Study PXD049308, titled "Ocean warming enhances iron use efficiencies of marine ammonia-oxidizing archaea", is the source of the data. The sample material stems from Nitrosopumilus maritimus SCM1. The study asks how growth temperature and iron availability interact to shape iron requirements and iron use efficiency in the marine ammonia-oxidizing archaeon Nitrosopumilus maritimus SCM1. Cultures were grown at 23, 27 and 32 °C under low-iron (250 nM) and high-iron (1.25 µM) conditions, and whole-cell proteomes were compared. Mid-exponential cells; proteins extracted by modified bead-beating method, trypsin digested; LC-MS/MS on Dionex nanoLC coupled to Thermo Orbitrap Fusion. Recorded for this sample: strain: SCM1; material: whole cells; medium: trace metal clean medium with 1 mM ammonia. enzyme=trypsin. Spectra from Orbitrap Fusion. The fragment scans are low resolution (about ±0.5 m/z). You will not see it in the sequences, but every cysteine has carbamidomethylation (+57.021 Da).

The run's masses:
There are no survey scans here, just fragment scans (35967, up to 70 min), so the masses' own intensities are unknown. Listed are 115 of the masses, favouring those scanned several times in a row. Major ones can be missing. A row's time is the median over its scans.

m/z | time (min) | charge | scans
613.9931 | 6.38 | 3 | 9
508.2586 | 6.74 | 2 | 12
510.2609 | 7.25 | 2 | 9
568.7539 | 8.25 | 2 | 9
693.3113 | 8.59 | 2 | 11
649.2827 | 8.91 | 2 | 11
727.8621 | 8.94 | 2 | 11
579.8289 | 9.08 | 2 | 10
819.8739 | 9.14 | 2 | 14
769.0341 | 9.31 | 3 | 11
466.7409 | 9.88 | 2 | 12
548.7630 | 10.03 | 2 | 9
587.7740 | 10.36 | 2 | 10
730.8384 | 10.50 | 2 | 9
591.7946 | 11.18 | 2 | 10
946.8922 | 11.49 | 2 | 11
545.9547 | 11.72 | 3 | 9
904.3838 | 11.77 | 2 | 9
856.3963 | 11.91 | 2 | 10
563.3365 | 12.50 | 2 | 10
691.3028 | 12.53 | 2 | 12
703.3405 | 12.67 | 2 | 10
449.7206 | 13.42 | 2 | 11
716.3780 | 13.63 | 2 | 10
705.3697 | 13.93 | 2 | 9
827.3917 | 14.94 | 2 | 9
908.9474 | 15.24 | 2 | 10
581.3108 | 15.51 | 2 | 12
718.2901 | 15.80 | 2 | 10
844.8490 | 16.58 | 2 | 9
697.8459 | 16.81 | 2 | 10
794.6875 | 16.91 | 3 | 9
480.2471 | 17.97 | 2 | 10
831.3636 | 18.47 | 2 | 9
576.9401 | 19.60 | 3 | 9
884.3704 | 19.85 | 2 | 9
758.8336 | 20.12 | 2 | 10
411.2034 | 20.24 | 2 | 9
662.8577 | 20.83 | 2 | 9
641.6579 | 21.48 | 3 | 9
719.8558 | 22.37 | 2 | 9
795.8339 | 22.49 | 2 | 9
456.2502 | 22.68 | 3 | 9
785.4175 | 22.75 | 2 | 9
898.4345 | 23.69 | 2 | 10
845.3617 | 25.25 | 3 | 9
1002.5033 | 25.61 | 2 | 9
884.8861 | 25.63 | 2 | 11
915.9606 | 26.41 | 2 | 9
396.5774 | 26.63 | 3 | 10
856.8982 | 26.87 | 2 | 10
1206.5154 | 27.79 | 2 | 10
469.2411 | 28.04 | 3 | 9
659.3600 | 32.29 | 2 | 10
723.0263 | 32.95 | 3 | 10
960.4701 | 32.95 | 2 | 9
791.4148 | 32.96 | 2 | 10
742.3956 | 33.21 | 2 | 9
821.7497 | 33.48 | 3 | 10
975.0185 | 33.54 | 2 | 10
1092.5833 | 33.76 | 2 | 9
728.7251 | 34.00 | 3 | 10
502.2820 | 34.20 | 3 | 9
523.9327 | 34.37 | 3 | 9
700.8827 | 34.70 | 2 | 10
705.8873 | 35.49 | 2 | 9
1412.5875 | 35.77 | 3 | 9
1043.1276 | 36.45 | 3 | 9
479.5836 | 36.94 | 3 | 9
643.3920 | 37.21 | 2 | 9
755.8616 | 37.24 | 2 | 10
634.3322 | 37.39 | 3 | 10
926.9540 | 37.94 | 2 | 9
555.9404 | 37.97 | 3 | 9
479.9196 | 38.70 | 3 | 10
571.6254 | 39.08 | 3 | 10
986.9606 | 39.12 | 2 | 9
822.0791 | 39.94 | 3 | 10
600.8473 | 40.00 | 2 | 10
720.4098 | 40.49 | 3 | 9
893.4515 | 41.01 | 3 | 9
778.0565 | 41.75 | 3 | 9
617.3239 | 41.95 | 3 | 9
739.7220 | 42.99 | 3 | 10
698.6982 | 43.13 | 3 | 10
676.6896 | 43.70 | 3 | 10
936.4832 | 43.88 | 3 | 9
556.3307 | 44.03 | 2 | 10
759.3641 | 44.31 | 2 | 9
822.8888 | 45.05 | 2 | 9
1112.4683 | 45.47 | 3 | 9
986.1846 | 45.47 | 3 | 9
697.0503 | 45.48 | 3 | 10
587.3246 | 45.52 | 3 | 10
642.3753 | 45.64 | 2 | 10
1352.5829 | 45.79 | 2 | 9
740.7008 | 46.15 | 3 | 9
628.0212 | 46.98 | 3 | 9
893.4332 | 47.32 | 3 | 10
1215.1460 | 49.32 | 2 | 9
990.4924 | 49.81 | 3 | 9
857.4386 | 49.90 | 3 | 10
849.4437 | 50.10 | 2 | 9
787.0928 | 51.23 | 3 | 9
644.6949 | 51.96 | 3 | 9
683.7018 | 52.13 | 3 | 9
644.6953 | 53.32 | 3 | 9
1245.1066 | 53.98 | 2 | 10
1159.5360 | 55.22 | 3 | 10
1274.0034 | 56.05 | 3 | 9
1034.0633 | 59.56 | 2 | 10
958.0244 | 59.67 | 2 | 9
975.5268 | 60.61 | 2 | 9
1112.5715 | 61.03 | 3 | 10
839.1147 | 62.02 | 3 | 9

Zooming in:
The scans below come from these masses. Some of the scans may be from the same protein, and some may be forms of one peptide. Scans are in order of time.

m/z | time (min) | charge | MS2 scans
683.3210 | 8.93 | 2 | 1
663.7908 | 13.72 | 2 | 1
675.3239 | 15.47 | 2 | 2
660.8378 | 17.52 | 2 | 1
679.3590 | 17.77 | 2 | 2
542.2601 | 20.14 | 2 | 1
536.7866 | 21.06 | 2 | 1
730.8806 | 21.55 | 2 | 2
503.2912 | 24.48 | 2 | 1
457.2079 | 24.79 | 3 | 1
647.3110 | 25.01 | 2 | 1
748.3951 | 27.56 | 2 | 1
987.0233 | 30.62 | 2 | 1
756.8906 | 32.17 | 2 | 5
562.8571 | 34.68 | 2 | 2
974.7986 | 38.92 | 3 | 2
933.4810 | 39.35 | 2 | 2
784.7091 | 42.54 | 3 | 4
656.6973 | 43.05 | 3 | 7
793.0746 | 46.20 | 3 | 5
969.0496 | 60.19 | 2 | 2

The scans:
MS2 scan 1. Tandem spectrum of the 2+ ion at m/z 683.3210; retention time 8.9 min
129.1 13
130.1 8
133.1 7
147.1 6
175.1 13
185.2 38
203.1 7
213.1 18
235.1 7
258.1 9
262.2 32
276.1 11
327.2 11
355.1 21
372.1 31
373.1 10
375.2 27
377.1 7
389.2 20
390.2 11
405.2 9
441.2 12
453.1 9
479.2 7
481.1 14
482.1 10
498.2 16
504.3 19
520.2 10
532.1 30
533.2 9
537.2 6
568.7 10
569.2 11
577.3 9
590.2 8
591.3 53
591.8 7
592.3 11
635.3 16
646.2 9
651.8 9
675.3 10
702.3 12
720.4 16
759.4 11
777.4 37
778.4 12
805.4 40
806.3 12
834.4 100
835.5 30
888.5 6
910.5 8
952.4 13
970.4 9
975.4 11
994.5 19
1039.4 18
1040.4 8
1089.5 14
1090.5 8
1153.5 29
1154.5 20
What each peak is: {"y1 +R": 175.1, "y2 +T": 276.1, "y3 +E": 405.2, "y5 +DD": 635.3, "y7 +GI": 805.4, "y8 +M[Oxidation]": 952.4, "y9 +S": 1039.4, "y10 +N": 1153.5, "y10^2": 577.3, "b2 +LV": 213.1, "b3 +N": 327.2, "a2": 185.2, "y4 or y9^2": 520.2, "y7 13C": 806.3, "y9 13C": 1040.4, "y10 13C": 1154.5}
What it could be:
  LVNSM[Oxidation]GIDDETR - 0.99
Source protein: Rhodanese domain protein (Nmar_0680, A9A487)

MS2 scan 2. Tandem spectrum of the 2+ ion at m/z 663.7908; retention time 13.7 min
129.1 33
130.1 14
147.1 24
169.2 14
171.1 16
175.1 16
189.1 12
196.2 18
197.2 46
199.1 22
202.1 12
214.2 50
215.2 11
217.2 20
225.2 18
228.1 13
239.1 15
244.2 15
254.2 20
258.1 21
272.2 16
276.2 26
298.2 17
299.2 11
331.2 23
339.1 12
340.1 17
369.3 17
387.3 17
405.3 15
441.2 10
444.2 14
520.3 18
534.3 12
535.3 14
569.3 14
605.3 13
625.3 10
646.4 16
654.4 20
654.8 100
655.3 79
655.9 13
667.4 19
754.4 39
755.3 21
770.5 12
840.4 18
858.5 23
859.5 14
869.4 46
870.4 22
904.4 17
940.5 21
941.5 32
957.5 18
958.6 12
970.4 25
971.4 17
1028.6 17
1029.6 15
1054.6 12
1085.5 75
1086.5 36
What each peak is: {"y1 +K": 147.1, "y2 +E": 276.2, "y3 +E": 405.3, "y4 +D": 520.3, "y5 +F": 667.4, "y6 +S": 754.4, "y7 +D": 869.4, "y8 +T": 970.4, "y9 +D": 1085.5, "y1-H2O": 129.1, "b2-NH3": 225.2, "b3-H2O": 339.1, "b3-NH3": 340.1, "b4-NH3": 441.2, "b8-H2O": 904.4, "a2": 214.2, "p-H2O^2": 654.8, "y6 13C": 755.3, "y7 13C": 870.4, "y8 13C": 971.4, "y9 13C": 1086.5}
What it could be:
  QIDTDSFDEEK - 0.99
Source protein: Arsenite methyltransferase (Nmar_0565, A9A248)

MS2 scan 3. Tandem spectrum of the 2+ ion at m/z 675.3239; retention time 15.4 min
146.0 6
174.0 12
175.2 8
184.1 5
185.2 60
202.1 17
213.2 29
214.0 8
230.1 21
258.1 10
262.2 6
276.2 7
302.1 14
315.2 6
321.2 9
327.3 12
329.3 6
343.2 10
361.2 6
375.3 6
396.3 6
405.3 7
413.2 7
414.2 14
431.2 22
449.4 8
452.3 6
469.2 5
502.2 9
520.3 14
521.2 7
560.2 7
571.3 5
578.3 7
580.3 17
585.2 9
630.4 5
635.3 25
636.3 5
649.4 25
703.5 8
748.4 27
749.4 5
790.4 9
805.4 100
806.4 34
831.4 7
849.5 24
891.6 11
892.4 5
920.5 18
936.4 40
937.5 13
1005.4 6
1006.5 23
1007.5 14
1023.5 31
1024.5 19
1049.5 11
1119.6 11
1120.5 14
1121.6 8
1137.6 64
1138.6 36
Against scan 1, the neutral mass is about 15.99 Da lighter. Shared peaks include scan 1's b2, b3, y1, y2, y3, y5 and y7. Moved by the same mass: scan 1's y8 to 936.4, y9 to 1023.5, y10 to 1137.6.
What each peak is: {"y1 +R": 175.2, "y2 +T": 276.2, "y3 +E": 405.3, "y4 +D": 520.3, "y5 +D": 635.3, "y6 +I": 748.4, "y7 +G": 805.4, "y8 +M": 936.4, "y9 +S": 1023.5, "y10 +N": 1137.6, "b2 +LV": 213.2, "b3 +N": 327.3, "b4 +S": 414.2, "y4-H2O": 502.2, "y9-H2O": 1005.4, "y9-NH3": 1006.5, "y10-H2O": 1119.6, "y10-NH3": 1120.5, "b4-H2O": 396.3, "b6-NH3": 585.2, "a2": 185.2, "y5 13C": 636.3, "y6 13C": 749.4, "y7 13C": 806.4, "y8 13C": 937.5, "y9-NH3 13C": 1007.5, "y9 13C": 1024.5, "y10-NH3 13C": 1121.6, "y10 13C": 1138.6}
What it could be:
  LVNSMGIDDETR - 0.99
Source protein: Rhodanese domain protein (Nmar_0680, A9A487)

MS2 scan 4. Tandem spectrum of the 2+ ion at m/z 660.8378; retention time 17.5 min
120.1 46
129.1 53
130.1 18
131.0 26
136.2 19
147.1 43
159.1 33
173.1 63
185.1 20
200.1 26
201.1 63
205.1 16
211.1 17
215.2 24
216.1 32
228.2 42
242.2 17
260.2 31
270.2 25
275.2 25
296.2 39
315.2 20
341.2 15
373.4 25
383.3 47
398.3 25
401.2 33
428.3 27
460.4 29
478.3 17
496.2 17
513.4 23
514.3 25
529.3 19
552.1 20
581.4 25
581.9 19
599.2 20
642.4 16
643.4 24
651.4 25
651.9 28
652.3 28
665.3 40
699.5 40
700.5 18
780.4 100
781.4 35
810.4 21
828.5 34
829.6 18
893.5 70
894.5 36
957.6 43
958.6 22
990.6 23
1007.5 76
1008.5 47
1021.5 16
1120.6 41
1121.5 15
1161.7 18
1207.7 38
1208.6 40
What each peak is: {"y1 +K": 147.1, "y6": 665.3, "y7 +D": 780.4, "y8 +I": 893.5, "y9 +N": 1007.5, "y10 +I": 1120.6, "y11 +S": 1207.7, "b2 +IS": 201.1, "b4 +IN": 428.3, "b9": 958.6, "y1-H2O": 129.1, "b3-H2O": 296.2, "a2": 173.1, "a5": 513.4, "p-H2O^2": 651.9, "y7 13C": 781.4, "y8 13C": 894.5, "y9 13C": 1008.5, "y10 13C": 1121.5}
What it could be:
  ISINIDSTNSEK - 0.99
Source protein: Solute binding protein-like protein (Nmar_0618, A9A385)

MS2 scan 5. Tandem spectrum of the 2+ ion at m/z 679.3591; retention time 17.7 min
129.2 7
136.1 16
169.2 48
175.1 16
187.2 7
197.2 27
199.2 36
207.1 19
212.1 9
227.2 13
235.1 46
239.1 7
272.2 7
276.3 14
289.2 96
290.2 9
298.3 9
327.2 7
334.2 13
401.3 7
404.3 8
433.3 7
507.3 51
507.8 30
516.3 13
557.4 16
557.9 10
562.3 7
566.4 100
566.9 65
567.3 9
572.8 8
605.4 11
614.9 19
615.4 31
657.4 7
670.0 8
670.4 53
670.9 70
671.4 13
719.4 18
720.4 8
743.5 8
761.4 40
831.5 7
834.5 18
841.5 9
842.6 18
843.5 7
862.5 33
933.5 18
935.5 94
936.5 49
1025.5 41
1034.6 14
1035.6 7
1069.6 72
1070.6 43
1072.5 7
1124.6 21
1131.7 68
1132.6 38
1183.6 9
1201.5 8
What each peak is: {"y1 +R": 175.1, "y2 +N": 289.2, "y3 +D": 404.3, "y6 +ILI": 743.5, "y7 +V": 842.6, "y9 +DD": 1072.5, "y10^2 +R": 614.9, "b3 +ERD": 401.3, "b4 +D": 516.3, "b5 +V": 615.4, "b7 +IL": 841.5, "b9 +ID": 1069.6, "b10 +N": 1183.6, "y2-NH3": 272.2, "p-H2O^2": 670.4, "y7 13C": 843.5, "b9 13C": 1070.6}
What it could be:
  ERDDVILIDNR - 0.95
Source protein: Rhodanese domain protein (Nmar_0680, A9A487)

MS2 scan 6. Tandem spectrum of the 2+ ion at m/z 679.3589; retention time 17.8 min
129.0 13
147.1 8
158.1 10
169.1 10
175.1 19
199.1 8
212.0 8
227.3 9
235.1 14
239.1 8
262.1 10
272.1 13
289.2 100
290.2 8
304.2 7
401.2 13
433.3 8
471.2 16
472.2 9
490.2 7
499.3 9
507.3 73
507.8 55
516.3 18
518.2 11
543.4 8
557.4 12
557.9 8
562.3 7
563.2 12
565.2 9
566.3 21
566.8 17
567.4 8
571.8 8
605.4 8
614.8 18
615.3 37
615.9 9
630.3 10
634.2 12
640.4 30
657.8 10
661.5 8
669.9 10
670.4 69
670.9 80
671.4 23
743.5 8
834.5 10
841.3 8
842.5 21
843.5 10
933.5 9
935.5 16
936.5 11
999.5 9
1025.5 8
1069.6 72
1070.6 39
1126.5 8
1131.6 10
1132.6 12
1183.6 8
Same precursor as scan 5 and at about the same time. Shared peaks include that scan's b7, b9, b10, y1, y2, y6, y7 and y10^2.
What each peak is: {"y1 +R": 175.1, "y2 +N": 289.2, "y5 +LID": 630.3, "y6 +I": 743.5, "y7 +V": 842.5, "y10^2 +RDD": 614.8, "b3 +ERD": 401.2, "b4 +D": 516.3, "b5 +V": 615.3, "b7 +IL": 841.3, "b9 +ID": 1069.6, "b10 +N": 1183.6, "y1-NH3": 158.1, "y2-NH3": 272.1, "y4-H2O or b4-NH3": 499.3, "p-H2O^2": 670.4, "y7 13C": 843.5, "b9 13C": 1070.6}
What it could be:
  ERDDVILIDNR - 0.90
  EDRDVILIDNR - 0.05
Source protein: Rhodanese domain protein (Nmar_0680, A9A487)

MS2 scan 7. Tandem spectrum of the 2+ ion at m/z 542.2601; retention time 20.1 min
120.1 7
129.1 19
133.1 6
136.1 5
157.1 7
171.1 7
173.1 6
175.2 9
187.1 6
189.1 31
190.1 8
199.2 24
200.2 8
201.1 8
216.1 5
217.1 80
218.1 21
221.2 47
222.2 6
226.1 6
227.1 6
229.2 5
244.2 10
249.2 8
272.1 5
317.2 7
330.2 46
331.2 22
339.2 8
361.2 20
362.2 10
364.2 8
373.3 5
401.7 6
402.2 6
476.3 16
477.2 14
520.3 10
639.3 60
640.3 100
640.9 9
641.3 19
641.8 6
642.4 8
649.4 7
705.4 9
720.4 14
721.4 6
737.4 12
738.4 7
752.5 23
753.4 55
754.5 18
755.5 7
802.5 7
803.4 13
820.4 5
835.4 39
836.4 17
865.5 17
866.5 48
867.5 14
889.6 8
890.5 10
What each peak is: {"y1 +R": 175.2, "y2 +P": 272.1, "y3 +T": 373.3, "y4 +F": 520.3, "y5 +E": 649.4, "y6 +A": 720.4, "y7 +D": 835.4, "b2 +TF": 249.2, "b3 +D": 364.2, "y1-H2O": 157.1, "a2": 221.2, "Imm-F": 120.1, "y6 13C": 721.4, "y7 13C": 836.4}
What it could be:
  TFDAEFTPR - 0.90
Source protein: Solute binding protein-like protein (Nmar_0618, A9A385)

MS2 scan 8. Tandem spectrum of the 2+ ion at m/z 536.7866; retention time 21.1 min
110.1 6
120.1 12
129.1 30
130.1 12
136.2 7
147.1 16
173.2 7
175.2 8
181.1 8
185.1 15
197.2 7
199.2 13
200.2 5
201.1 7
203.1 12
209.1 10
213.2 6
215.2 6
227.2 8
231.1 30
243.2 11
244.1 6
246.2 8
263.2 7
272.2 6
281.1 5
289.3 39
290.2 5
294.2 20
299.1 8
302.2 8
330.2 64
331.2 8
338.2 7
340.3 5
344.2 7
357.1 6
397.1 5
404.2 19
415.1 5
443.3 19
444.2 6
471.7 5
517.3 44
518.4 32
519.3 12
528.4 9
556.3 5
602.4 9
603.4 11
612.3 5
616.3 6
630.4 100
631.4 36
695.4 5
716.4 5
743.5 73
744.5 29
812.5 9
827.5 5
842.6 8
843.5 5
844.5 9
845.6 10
Compared with scan 6, the neutral mass is about 285.14 Da lighter. Shared peaks include scan 6's y1, y2, y5, y6 and y7. Shifted by that mass: that scan's b4 to 231.1 (b2 here), b5 to 330.2 (b3 here), b7 to 556.3 (b5 here).
What each peak is: {"y1 +R": 175.2, "y2 +N": 289.3, "y3 +D": 404.2, "y4 +I": 517.3, "y5 +L": 630.4, "y6 +I": 743.5, "y7 +V": 842.6, "b2 +DD": 231.1, "b3 +V": 330.2, "b4 +I": 443.3, "b5 +L": 556.3, "y2-NH3": 272.2, "y5-H2O": 612.3, "b2-H2O": 213.2, "a2": 203.1, "a3": 302.2, "b4 13C": 444.2, "y5 13C": 631.4, "y6 13C": 744.5, "y7 13C": 843.5}
What it could be:
  DDVILIDNR - 0.99
Source protein: Rhodanese domain protein (Nmar_0680, A9A487)

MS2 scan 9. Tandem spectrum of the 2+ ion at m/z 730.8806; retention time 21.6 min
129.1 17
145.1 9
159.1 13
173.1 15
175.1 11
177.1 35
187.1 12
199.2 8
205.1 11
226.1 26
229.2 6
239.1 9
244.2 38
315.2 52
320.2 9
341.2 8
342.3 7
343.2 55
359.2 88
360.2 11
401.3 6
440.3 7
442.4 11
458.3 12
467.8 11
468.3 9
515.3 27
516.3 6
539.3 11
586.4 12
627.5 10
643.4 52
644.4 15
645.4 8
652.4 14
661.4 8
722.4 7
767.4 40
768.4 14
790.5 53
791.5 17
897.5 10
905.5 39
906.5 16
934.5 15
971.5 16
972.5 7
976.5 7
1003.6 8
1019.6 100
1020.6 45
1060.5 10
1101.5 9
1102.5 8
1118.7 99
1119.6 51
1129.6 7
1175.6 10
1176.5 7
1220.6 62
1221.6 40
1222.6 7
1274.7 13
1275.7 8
What each peak is: {"y1 +R": 175.1, "y3 +PS": 359.2, "y4 +V": 458.3, "y5 +G": 515.3, "y6 +A": 586.4, "y7 +G": 643.4, "y8 +F": 790.5, "y9 +D": 905.5, "y10 +N": 1019.6, "y11 +V": 1118.7, "y13 +GV": 1274.7, "b2 +VS": 187.1, "b3 +G": 244.2, "b4 +V": 343.2, "b5 +V": 442.4, "b11": 1003.6, "y3-H2O": 341.2, "y4-H2O": 440.3, "y11-NH3": 1101.5, "b3-H2O": 226.1, "b6-NH3": 539.3, "a2": 159.1, "a4": 315.2, "y3 13C": 360.2, "y5 13C": 516.3, "y7 13C": 644.4, "y8 13C": 791.5, "y9 13C": 906.5, "y10 13C": 1020.6, "y11 13C": 1119.6, "y13 13C": 1275.7}
What it could be:
  VSGVVNDFGAGVPSR - 0.99
Source protein: Solute binding protein-like protein (Nmar_0618, A9A385)

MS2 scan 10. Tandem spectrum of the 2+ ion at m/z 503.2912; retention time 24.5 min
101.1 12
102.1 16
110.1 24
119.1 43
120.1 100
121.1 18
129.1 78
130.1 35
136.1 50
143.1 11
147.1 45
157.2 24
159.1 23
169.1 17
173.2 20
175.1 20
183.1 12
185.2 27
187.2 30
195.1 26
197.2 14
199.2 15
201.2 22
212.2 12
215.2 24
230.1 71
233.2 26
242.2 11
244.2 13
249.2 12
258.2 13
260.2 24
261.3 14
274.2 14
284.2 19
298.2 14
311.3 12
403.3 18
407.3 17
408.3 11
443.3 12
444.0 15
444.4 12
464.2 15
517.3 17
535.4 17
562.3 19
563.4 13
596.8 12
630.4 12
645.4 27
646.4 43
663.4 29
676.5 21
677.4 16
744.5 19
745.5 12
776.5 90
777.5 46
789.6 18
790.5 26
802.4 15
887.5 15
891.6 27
What each peak is: {"y1 +K": 147.1, "y2 +L": 260.2, "y3 +F": 407.3, "y4 +Q": 535.4, "y5 +Q": 663.4, "y6 +L": 776.5, "b2 +TQ": 230.1, "y1-H2O": 129.1, "y2-H2O": 242.2, "y5-NH3": 646.4, "y7-NH3": 887.5, "b2-H2O": 212.2, "Imm-F": 120.1, "y6 13C": 777.5}
What it could be:
  TQLQQFLK - 0.99
Source protein: Arsenite methyltransferase (Nmar_0565, A9A248)

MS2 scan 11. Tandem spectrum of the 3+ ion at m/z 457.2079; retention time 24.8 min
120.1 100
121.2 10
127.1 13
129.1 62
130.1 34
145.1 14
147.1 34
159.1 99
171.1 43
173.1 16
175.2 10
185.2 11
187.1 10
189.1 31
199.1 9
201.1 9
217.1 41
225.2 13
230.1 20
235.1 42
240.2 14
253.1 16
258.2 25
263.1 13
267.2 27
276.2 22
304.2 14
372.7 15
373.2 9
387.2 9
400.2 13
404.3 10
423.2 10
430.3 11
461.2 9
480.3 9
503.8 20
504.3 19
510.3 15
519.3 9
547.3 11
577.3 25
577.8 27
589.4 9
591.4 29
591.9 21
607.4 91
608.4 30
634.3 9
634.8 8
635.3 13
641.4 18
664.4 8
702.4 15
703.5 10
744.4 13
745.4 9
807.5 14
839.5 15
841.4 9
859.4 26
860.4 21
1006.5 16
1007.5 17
What each peak is: {"y1 +K": 147.1, "y2 +E": 276.2, "y3 +F": 423.2, "y4 +S": 510.3, "y5 +P": 607.4, "y5^2": 304.2, "y6 +H": 744.4, "y6^2": 372.7, "y7 +D": 859.4, "y7^2": 430.3, "y8 +F": 1006.5, "y8^2": 503.8, "y9^2 +F": 577.3, "y10^2 +D": 634.8, "b2 +TD": 217.1, "y1-H2O": 129.1, "y2-H2O": 258.2, "b2-H2O": 199.1, "a2": 189.1, "Imm-F": 120.1, "y5 13C": 608.4}
What it could be:
  TDFFDHPSFEK - 0.99
Source protein: Short-chain dehydrogenase/reductase SDR (Nmar_0044, A9A535)

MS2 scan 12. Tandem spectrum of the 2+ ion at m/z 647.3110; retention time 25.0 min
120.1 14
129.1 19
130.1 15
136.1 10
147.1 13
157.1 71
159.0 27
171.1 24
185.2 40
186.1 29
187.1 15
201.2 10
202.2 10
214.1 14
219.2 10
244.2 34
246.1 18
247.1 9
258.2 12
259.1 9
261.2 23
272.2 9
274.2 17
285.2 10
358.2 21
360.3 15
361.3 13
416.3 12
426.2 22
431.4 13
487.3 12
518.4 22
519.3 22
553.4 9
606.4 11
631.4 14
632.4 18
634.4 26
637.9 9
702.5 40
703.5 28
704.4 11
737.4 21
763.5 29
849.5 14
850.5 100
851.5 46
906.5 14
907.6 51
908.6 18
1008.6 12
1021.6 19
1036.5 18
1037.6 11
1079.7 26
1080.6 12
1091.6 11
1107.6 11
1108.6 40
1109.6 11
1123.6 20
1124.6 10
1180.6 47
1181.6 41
What each peak is: {"y1 +K": 147.1, "y2 +P": 244.2, "y3 +N": 358.2, "y4 +E": 487.3, "y5 +F": 634.4, "y6 +E": 763.5, "y7 +S": 850.5, "y8 +W": 1036.5, "y9 +S": 1123.6, "y10 +G": 1180.6, "b2 +IG": 171.1, "b3 +S": 258.2, "y1-H2O": 129.1, "a4": 416.3, "a6": 632.4, "Imm-F": 120.1, "Imm-W": 159.0, "y7 13C": 851.5, "y8 13C": 1037.6, "y9 13C": 1124.6, "y10 13C": 1181.6}
What it could be:
  IGSWSEFENPK - 0.99
Source protein: Solute binding protein-like protein (Nmar_0618, A9A385)

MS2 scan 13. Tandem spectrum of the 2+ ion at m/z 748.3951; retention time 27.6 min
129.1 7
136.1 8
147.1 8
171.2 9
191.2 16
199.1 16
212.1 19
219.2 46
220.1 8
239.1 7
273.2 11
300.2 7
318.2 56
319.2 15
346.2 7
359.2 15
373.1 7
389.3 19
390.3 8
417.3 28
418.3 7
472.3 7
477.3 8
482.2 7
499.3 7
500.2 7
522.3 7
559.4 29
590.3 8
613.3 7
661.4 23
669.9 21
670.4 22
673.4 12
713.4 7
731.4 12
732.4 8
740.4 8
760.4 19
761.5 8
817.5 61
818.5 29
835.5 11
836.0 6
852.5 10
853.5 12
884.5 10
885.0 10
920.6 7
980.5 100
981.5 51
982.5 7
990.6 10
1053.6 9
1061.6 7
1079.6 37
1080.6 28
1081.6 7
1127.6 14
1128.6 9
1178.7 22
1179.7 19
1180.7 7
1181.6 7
What each peak is: {"y1 +K": 147.1, "y5": 559.4, "y6 +N": 673.4, "y7 +S": 760.4, "y8 +G": 817.5, "y9 +Y": 980.5, "y10 +V": 1079.6, "y11 +V": 1178.7, "b2 +AF": 219.2, "b3 +V": 318.2, "b4 +V": 417.3, "y1-H2O": 129.1, "y10-H2O": 1061.6, "b3-H2O": 300.2, "b6-H2O": 661.4, "b9-NH3": 920.6, "a2": 191.2, "a4": 389.3, "Imm-Y": 136.1, "b4 13C": 418.3, "y7 13C": 761.5, "y8 13C": 818.5, "y9 13C": 981.5, "y10 13C": 1080.6, "y11 13C": 1179.7}
What it could be:
  AFVVVYGSNPSDLK - 0.99
Source protein: Solute binding protein-like protein (Nmar_0618, A9A385)

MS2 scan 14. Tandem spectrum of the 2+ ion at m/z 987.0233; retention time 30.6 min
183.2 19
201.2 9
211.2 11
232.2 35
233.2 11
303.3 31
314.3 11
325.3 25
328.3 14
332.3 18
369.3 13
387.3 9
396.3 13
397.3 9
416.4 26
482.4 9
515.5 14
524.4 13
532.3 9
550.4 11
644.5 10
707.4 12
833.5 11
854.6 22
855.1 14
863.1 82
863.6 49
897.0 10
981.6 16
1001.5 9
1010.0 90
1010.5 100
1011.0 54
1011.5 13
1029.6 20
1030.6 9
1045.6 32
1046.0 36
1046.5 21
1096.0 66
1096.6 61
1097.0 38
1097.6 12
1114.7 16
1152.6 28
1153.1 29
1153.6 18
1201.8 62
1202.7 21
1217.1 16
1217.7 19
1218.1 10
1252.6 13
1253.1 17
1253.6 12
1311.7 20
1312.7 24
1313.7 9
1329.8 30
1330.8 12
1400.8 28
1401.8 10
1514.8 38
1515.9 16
What each peak is: {"y3 +GVK": 303.3, "y4 +I": 416.4, "y5 +V": 515.5, "y10": 1114.7, "y11 +S": 1201.8, "y12 +Q": 1329.8, "y13 +A": 1400.8, "y14 +N": 1514.8, "y16^2 +PI": 863.1, "b6": 644.5, "y8-H2O": 854.6, "y12-NH3": 1312.7, "b3-H2O": 328.3, "y11 13C": 1202.7, "y12-NH3 13C": 1313.7, "y12 13C": 1330.8, "y13 13C": 1401.8, "y14 13C": 1515.9}
What it could be:
  FTPINAQSQNDELVIGVK - 0.99
Source protein: Solute binding protein-like protein (Nmar_0618, A9A385)

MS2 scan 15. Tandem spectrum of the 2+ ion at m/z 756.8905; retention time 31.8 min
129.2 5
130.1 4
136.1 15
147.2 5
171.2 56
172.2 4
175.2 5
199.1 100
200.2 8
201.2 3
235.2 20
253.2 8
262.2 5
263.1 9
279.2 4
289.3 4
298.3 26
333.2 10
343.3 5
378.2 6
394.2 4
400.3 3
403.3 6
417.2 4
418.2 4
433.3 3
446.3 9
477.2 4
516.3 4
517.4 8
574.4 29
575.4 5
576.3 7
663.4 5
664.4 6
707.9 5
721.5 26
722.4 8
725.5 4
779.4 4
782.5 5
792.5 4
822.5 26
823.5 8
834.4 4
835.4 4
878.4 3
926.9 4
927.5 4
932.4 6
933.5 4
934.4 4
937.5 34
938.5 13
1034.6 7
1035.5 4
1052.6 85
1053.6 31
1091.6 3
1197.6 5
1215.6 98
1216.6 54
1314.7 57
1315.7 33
What each peak is: {"y1 +R": 175.2, "y2 +S": 262.2, "y3 +A": 333.2, "y4 +L": 446.3, "y5 +A": 517.4, "y6 +G": 574.4, "y7 +F": 721.5, "y8 +T": 822.5, "y9 +D": 937.5, "y10 +D": 1052.6, "y11 +Y": 1215.6, "y12 +V": 1314.7, "b2 +VV": 199.1, "b3 +V": 298.3, "b5 +YD": 576.3, "b7 +DT": 792.5, "y10-H2O": 1034.6, "y11-H2O": 1197.6, "a2": 171.2, "a4": 433.3, "a6": 663.4, "Imm-Y": 136.1, "y6 13C": 575.4, "y7 13C": 722.4, "y8 13C": 823.5, "y9 13C": 938.5, "y10 13C": 1053.6, "y11 13C": 1216.6, "y12 13C": 1315.7}
What it could be:
  VVVYDDTFGALASR - 0.99
Source protein: Rhodanese domain protein (Nmar_0680, A9A487)

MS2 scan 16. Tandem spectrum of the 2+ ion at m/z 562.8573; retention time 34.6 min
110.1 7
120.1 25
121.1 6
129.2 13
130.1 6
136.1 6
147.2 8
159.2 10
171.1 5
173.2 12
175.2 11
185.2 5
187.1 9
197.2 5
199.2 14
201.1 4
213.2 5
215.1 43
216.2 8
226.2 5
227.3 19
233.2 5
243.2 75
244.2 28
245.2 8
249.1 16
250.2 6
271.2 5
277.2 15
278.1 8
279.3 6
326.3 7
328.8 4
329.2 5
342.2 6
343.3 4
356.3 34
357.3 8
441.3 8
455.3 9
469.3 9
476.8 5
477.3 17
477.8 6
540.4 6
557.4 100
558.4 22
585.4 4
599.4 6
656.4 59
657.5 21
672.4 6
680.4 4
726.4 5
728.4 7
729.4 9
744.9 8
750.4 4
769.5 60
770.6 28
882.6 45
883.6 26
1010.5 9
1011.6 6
What each peak is: {"y1 +R": 175.2, "y5": 557.4, "y6 +V": 656.4, "y6^2": 328.8, "y7 +I": 769.5, "y8 +I": 882.6, "b2 +LE": 243.2, "b3 +I": 356.3, "b4 +I": 469.3, "b2-NH3": 226.2, "a2": 215.1, "a4": 441.3, "b3 13C": 357.3, "y5 13C": 558.4, "y6 13C": 657.5, "y7 13C": 770.6, "y8 13C": 883.6}
What it could be:
  LEIIVPSVVR - 0.99
Source protein: Short-chain dehydrogenase/reductase SDR (Nmar_0044, A9A535)

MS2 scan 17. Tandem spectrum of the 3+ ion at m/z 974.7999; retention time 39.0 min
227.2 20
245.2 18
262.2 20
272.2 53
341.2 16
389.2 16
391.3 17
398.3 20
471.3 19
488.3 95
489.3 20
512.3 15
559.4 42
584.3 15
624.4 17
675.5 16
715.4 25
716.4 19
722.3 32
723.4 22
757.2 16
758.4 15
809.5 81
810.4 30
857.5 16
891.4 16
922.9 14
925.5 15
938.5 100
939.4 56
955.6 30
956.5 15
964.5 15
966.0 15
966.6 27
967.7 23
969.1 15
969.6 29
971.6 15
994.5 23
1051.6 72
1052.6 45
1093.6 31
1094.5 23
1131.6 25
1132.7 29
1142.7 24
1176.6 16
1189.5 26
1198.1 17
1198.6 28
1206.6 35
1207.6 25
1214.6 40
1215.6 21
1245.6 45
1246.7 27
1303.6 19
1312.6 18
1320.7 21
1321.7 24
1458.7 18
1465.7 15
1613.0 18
What each peak is: {"y2 +SR": 262.2, "y3 +E": 391.3, "y4 +P": 488.3, "y5 +A": 559.4, "y6 +Y": 722.3, "y7 +S": 809.5, "y8 +E": 938.5, "y9 +L": 1051.6, "y10 +Y": 1214.6, "y12 +PF": 1458.7, "y23^2": 1312.6, "b8": 994.5, "b9 +V": 1093.6, "b10 +I": 1206.6, "y4-NH3": 471.3, "b10-NH3": 1189.5, "a2": 272.2, "p-H2O^3": 969.1, "y4 13C": 489.3, "y7 13C": 810.4, "y8 13C": 939.4, "y9 13C": 1052.6, "b9 13C": 1094.5, "b10 13C": 1207.6, "y10 13C": 1215.6}
What it could be:
  WIEENNHAVISNGPFYLESYAPESR - 0.99
Source protein: Solute binding protein-like protein (Nmar_0618, A9A385)

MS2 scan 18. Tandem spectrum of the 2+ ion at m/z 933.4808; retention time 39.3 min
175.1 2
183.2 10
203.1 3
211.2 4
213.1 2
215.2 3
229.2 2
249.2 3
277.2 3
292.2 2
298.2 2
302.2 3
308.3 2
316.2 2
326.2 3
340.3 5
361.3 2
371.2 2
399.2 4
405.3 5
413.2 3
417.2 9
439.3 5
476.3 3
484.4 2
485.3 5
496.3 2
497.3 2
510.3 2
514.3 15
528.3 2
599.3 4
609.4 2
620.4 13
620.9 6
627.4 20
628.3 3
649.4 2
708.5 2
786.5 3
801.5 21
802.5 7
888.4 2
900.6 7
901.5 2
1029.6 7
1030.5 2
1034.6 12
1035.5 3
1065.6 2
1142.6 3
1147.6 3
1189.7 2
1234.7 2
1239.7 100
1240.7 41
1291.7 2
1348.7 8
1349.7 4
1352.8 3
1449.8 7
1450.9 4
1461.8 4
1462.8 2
What each peak is: {"y3 +VSR": 361.3, "y4 +D": 476.3, "y7 +PID": 801.5, "y8 +V": 900.6, "y9 +E": 1029.6, "y10 +I": 1142.6, "y11 +P": 1239.7, "y11^2": 620.4, "y12 +I": 1352.8, "y13 +P": 1449.8, "b2 +SD": 203.1, "b3 +V": 302.2, "b4 +D": 417.2, "b5 +P": 514.3, "b6 +I": 627.4, "b10": 1065.6, "b4-H2O": 399.2, "b5-H2O": 496.3, "b6-H2O": 609.4, "a6": 599.3, "b6 13C": 628.3, "y7 13C": 802.5, "y8 13C": 901.5, "y9 13C": 1030.5, "y11 13C": 1240.7, "y13 13C": 1450.9}
What it could be:
  SDVDPIPIEVPIDDVSR - 0.99
Source protein: Arsenite methyltransferase (Nmar_0565, A9A248)

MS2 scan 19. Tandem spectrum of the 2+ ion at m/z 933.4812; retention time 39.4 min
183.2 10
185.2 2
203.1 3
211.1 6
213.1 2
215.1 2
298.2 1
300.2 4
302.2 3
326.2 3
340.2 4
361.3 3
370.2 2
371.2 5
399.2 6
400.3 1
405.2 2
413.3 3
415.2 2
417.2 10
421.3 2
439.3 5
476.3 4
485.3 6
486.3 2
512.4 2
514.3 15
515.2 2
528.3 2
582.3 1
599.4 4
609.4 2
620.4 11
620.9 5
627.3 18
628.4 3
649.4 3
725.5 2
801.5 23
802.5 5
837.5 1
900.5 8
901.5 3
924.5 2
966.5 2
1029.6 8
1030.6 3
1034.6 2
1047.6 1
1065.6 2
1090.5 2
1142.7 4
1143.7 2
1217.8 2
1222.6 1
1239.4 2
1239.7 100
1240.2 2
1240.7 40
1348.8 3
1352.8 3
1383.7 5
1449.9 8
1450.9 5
Same precursor as scan 18 and at about the same time. The peaks in common include that scan's y7, y8, y9, y10, y11, y11^2, y12 and y13.
What each peak is: {"y3 +VSR": 361.3, "y4 +D": 476.3, "y7 +PID": 801.5, "y8 +V": 900.5, "y9 +E": 1029.6, "y10 +I": 1142.7, "y11 +P": 1239.7, "y11^2": 620.4, "y12 +I": 1352.8, "y13 +P": 1449.9, "b2 +SD": 203.1, "b3 +V": 302.2, "b4 +D": 417.2, "b5 +P": 514.3, "b6 +I": 627.3, "b8 +PI": 837.5, "b10 +EV": 1065.6, "b4-H2O": 399.2, "b10-H2O": 1047.6, "a6": 599.4, "b4-H2O 13C": 400.3, "b5 13C": 515.2, "b6 13C": 628.4, "y7 13C": 802.5, "y8 13C": 901.5, "y9 13C": 1030.6, "y10 13C": 1143.7, "y13 13C": 1450.9}
What it could be:
  SDVDPIPIEVPIDDVSR - 0.99
Source protein: Arsenite methyltransferase (Nmar_0565, A9A248)

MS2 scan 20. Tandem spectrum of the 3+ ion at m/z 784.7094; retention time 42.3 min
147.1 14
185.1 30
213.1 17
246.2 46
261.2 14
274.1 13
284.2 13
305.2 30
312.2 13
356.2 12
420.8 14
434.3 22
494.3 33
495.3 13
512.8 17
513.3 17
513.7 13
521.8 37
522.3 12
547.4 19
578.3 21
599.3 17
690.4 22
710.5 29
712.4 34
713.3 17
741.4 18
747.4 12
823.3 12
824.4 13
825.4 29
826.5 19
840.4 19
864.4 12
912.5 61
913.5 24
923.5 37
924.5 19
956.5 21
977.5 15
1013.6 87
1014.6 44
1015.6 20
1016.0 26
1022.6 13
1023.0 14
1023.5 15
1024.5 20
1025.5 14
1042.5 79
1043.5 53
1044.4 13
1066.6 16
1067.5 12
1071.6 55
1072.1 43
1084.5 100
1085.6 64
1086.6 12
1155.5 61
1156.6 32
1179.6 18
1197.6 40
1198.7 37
What each peak is: {"y1 +K": 147.1, "y3 +SA": 305.2, "y4 +E": 434.3, "y5 +L": 547.4, "y6 +Y": 710.5, "y7 +D": 825.4, "y8 +S": 912.5, "y9 +T": 1013.6, "y10 +A": 1084.5, "y11 +L": 1197.6, "b6": 712.4, "b7 +Q": 840.4, "b7^2": 420.8, "b9 +SD": 1042.5, "b9^2": 521.8, "b10 +I": 1155.5, "b10^2": 578.3, "y10-H2O": 1066.6, "y11-H2O": 1179.6, "b5 or y11^2": 599.3, "b9-H2O or b18^2": 1024.5, "y7 13C": 826.5, "y8 13C": 913.5, "y9 13C": 1014.6, "b9 13C": 1043.5, "y10-H2O 13C": 1067.5, "y10 13C": 1085.6, "b10 13C": 1156.6, "y11 13C": 1198.7}
What it could be:
  EHSMNLQSDILATSDYLESAK - 0.99
Source protein: Rhodanese domain protein (Nmar_0680, A9A487)

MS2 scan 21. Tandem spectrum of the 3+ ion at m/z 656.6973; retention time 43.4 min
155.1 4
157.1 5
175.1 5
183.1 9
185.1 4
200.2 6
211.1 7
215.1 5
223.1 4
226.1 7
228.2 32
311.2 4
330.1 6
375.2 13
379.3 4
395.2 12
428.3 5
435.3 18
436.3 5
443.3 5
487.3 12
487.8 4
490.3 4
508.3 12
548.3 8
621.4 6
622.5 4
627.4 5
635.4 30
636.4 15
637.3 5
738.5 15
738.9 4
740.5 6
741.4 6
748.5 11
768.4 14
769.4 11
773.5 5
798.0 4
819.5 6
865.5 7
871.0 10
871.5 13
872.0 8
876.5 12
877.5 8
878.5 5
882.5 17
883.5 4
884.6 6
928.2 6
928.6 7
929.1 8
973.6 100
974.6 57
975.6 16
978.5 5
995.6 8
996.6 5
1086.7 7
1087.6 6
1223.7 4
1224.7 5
What each peak is: {"y1 +R": 175.1, "y3 +PY": 435.3, "y4 +L": 548.3, "y5 +S": 635.4, "y6 +I": 748.5, "y7 +A": 819.5, "y8 +G": 876.5, "y9 +P": 973.6, "y9^2": 487.3, "y10 +I": 1086.7, "y11 +H": 1223.7, "y15^2": 871.0, "y16^2 +N": 928.2, "b2 +LN": 228.2, "b3 +F": 375.2, "b7": 882.5, "b8 +I": 995.6, "y1-H2O": 157.1, "b2-NH3": 211.1, "b7-NH3": 865.5, "b8-NH3": 978.5, "a2": 200.2, "y3 13C": 436.3, "y5 13C": 636.4, "y8 13C": 877.5, "b7 13C": 883.5, "y9 13C": 974.6, "b8 13C": 996.6}
What it could be:
  LNFLEQHIPGAISLPYR - 0.99
Source protein: Rhodanese domain protein (Nmar_0680, A9A487)

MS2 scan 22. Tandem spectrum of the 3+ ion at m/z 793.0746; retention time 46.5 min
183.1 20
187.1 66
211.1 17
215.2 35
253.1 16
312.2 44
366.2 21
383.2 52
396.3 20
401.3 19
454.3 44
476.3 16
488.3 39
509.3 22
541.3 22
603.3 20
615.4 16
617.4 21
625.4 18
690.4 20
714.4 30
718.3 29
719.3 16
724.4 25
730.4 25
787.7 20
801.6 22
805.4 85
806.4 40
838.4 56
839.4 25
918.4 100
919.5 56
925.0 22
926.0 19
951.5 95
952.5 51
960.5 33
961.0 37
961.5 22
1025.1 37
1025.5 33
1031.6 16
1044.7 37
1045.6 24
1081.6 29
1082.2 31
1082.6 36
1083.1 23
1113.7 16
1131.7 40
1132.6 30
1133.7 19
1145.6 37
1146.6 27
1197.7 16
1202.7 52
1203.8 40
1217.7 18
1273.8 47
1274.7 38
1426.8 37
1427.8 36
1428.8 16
What each peak is: {"y3 +PER": 401.3, "y4 +S": 488.3, "y5 +D": 603.3, "y6 +D": 718.3, "y7 +S": 805.4, "y8 +L": 918.4, "y9 +L": 1031.6, "y10 +N": 1145.6, "y13 +PLA": 1426.8, "y21^2": 1131.7, "b2 +DH": 253.1, "b3 +I": 366.2, "b6 +STA": 625.4, "b7 +V": 724.4, "b8 +N": 838.4, "b9 +L": 951.5, "b9^2": 476.3, "b14^2": 730.4, "y6 13C": 719.3, "y7 13C": 806.4, "b8 13C": 839.4, "y8 13C": 919.5, "b9 13C": 952.5, "y10 13C": 1146.6, "y13 13C": 1427.8}
What it could be:
  DHISTAVNLPLANLLSDDSPER - 0.99
Source protein: Rhodanese domain protein (Nmar_0680, A9A487)

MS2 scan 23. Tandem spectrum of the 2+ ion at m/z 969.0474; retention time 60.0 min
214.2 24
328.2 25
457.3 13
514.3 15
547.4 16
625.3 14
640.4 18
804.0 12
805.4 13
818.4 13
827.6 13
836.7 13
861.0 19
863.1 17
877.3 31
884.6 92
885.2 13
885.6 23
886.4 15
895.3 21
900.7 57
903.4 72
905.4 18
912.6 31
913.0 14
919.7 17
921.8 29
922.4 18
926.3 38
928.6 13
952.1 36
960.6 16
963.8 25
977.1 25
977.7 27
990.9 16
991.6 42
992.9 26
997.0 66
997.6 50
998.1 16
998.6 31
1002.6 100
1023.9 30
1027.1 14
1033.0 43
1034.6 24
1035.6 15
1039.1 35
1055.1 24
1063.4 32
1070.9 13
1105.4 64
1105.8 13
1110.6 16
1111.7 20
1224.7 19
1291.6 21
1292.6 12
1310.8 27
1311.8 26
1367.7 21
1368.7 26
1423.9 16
What each peak is: {"y8": 884.6, "y9 +I": 997.6, "y10 +I": 1110.6, "y12 +SL": 1310.8, "y13 +L": 1423.9, "y14^2 +W": 805.4, "b2 +NV": 214.2, "b3 +N": 328.2, "b4 +W": 514.3, "b7 +LSL": 827.6, "b8-H2O": 922.4, "y12 13C": 1311.8}
What it could be:
  NVNWLSLIIPNDANLIK - 0.90
Source protein: Solute binding protein-like protein (Nmar_0618, A9A385)

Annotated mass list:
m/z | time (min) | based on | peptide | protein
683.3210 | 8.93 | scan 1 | LVNSM[Oxidation]GIDDETR | Rhodanese domain protein (A9A487)
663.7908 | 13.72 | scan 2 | QIDTDSFDEEK | Arsenite methyltransferase (A9A248)
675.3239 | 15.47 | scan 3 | LVNSMGIDDETR | Rhodanese domain protein (A9A487)
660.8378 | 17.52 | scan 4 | ISINIDSTNSEK | Solute binding protein-like protein (A9A385)
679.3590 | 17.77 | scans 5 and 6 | ERDDVILIDNR | Rhodanese domain protein (A9A487)
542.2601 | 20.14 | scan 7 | TFDAEFTPR | Solute binding protein-like protein (A9A385)
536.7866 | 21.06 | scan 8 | DDVILIDNR | Rhodanese domain protein (A9A487)
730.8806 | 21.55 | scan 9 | VSGVVNDFGAGVPSR | Solute binding protein-like protein (A9A385)
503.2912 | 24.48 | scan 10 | TQLQQFLK | Arsenite methyltransferase (A9A248)
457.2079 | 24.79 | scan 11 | TDFFDHPSFEK | Short-chain dehydrogenase/reductase SDR (A9A535)
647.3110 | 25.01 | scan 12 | IGSWSEFENPK | Solute binding protein-like protein (A9A385)
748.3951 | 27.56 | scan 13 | AFVVVYGSNPSDLK | Solute binding protein-like protein (A9A385)
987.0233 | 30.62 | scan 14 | FTPINAQSQNDELVIGVK | Solute binding protein-like protein (A9A385)
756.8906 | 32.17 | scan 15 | VVVYDDTFGALASR | Rhodanese domain protein (A9A487)
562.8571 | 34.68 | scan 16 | LEIIVPSVVR | Short-chain dehydrogenase/reductase SDR (A9A535)
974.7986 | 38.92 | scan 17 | WIEENNHAVISNGPFYLESYAPESR | Solute binding protein-like protein (A9A385)
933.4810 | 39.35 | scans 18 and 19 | SDVDPIPIEVPIDDVSR | Arsenite methyltransferase (A9A248)
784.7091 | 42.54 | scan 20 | EHSMNLQSDILATSDYLESAK | Rhodanese domain protein (A9A487)
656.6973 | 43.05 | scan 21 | LNFLEQHIPGAISLPYR | Rhodanese domain protein (A9A487)
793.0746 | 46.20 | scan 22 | DHISTAVNLPLANLLSDDSPER | Rhodanese domain protein (A9A487)
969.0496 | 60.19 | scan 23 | NVNWLSLIIPNDANLIK | Solute binding protein-like protein (A9A385)

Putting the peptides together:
- Scans 1, 3, 5, 6, 8, 15, 20, 21 and 22: 7 peptides of Rhodanese domain protein (Nmar_0680, A9A487). These scans cover residues 37-58, 62-87, 128-159 and 162-178 of its 265 residues.
- Scans 2, 10, 18 and 19: 3 peptides of Arsenite methyltransferase (Nmar_0565, A9A248). These scans cover residues 184-194 and 211-235 of its 248 residues.
- Scans 4, 7, 9, 12, 13, 14, 17 and 23: 8 peptides of Solute binding protein-like protein (Nmar_0618, A9A385). These scans cover residues 226-239, 338-370, 496-504, 575-591, 627-651, 667-677 and 732-743 of its 820 residues.
- Scans 11 and 16: 2 peptides of Short-chain dehydrogenase/reductase SDR (Nmar_0044, A9A535). These scans cover residues 189-199 and 226-235 of its 264 residues.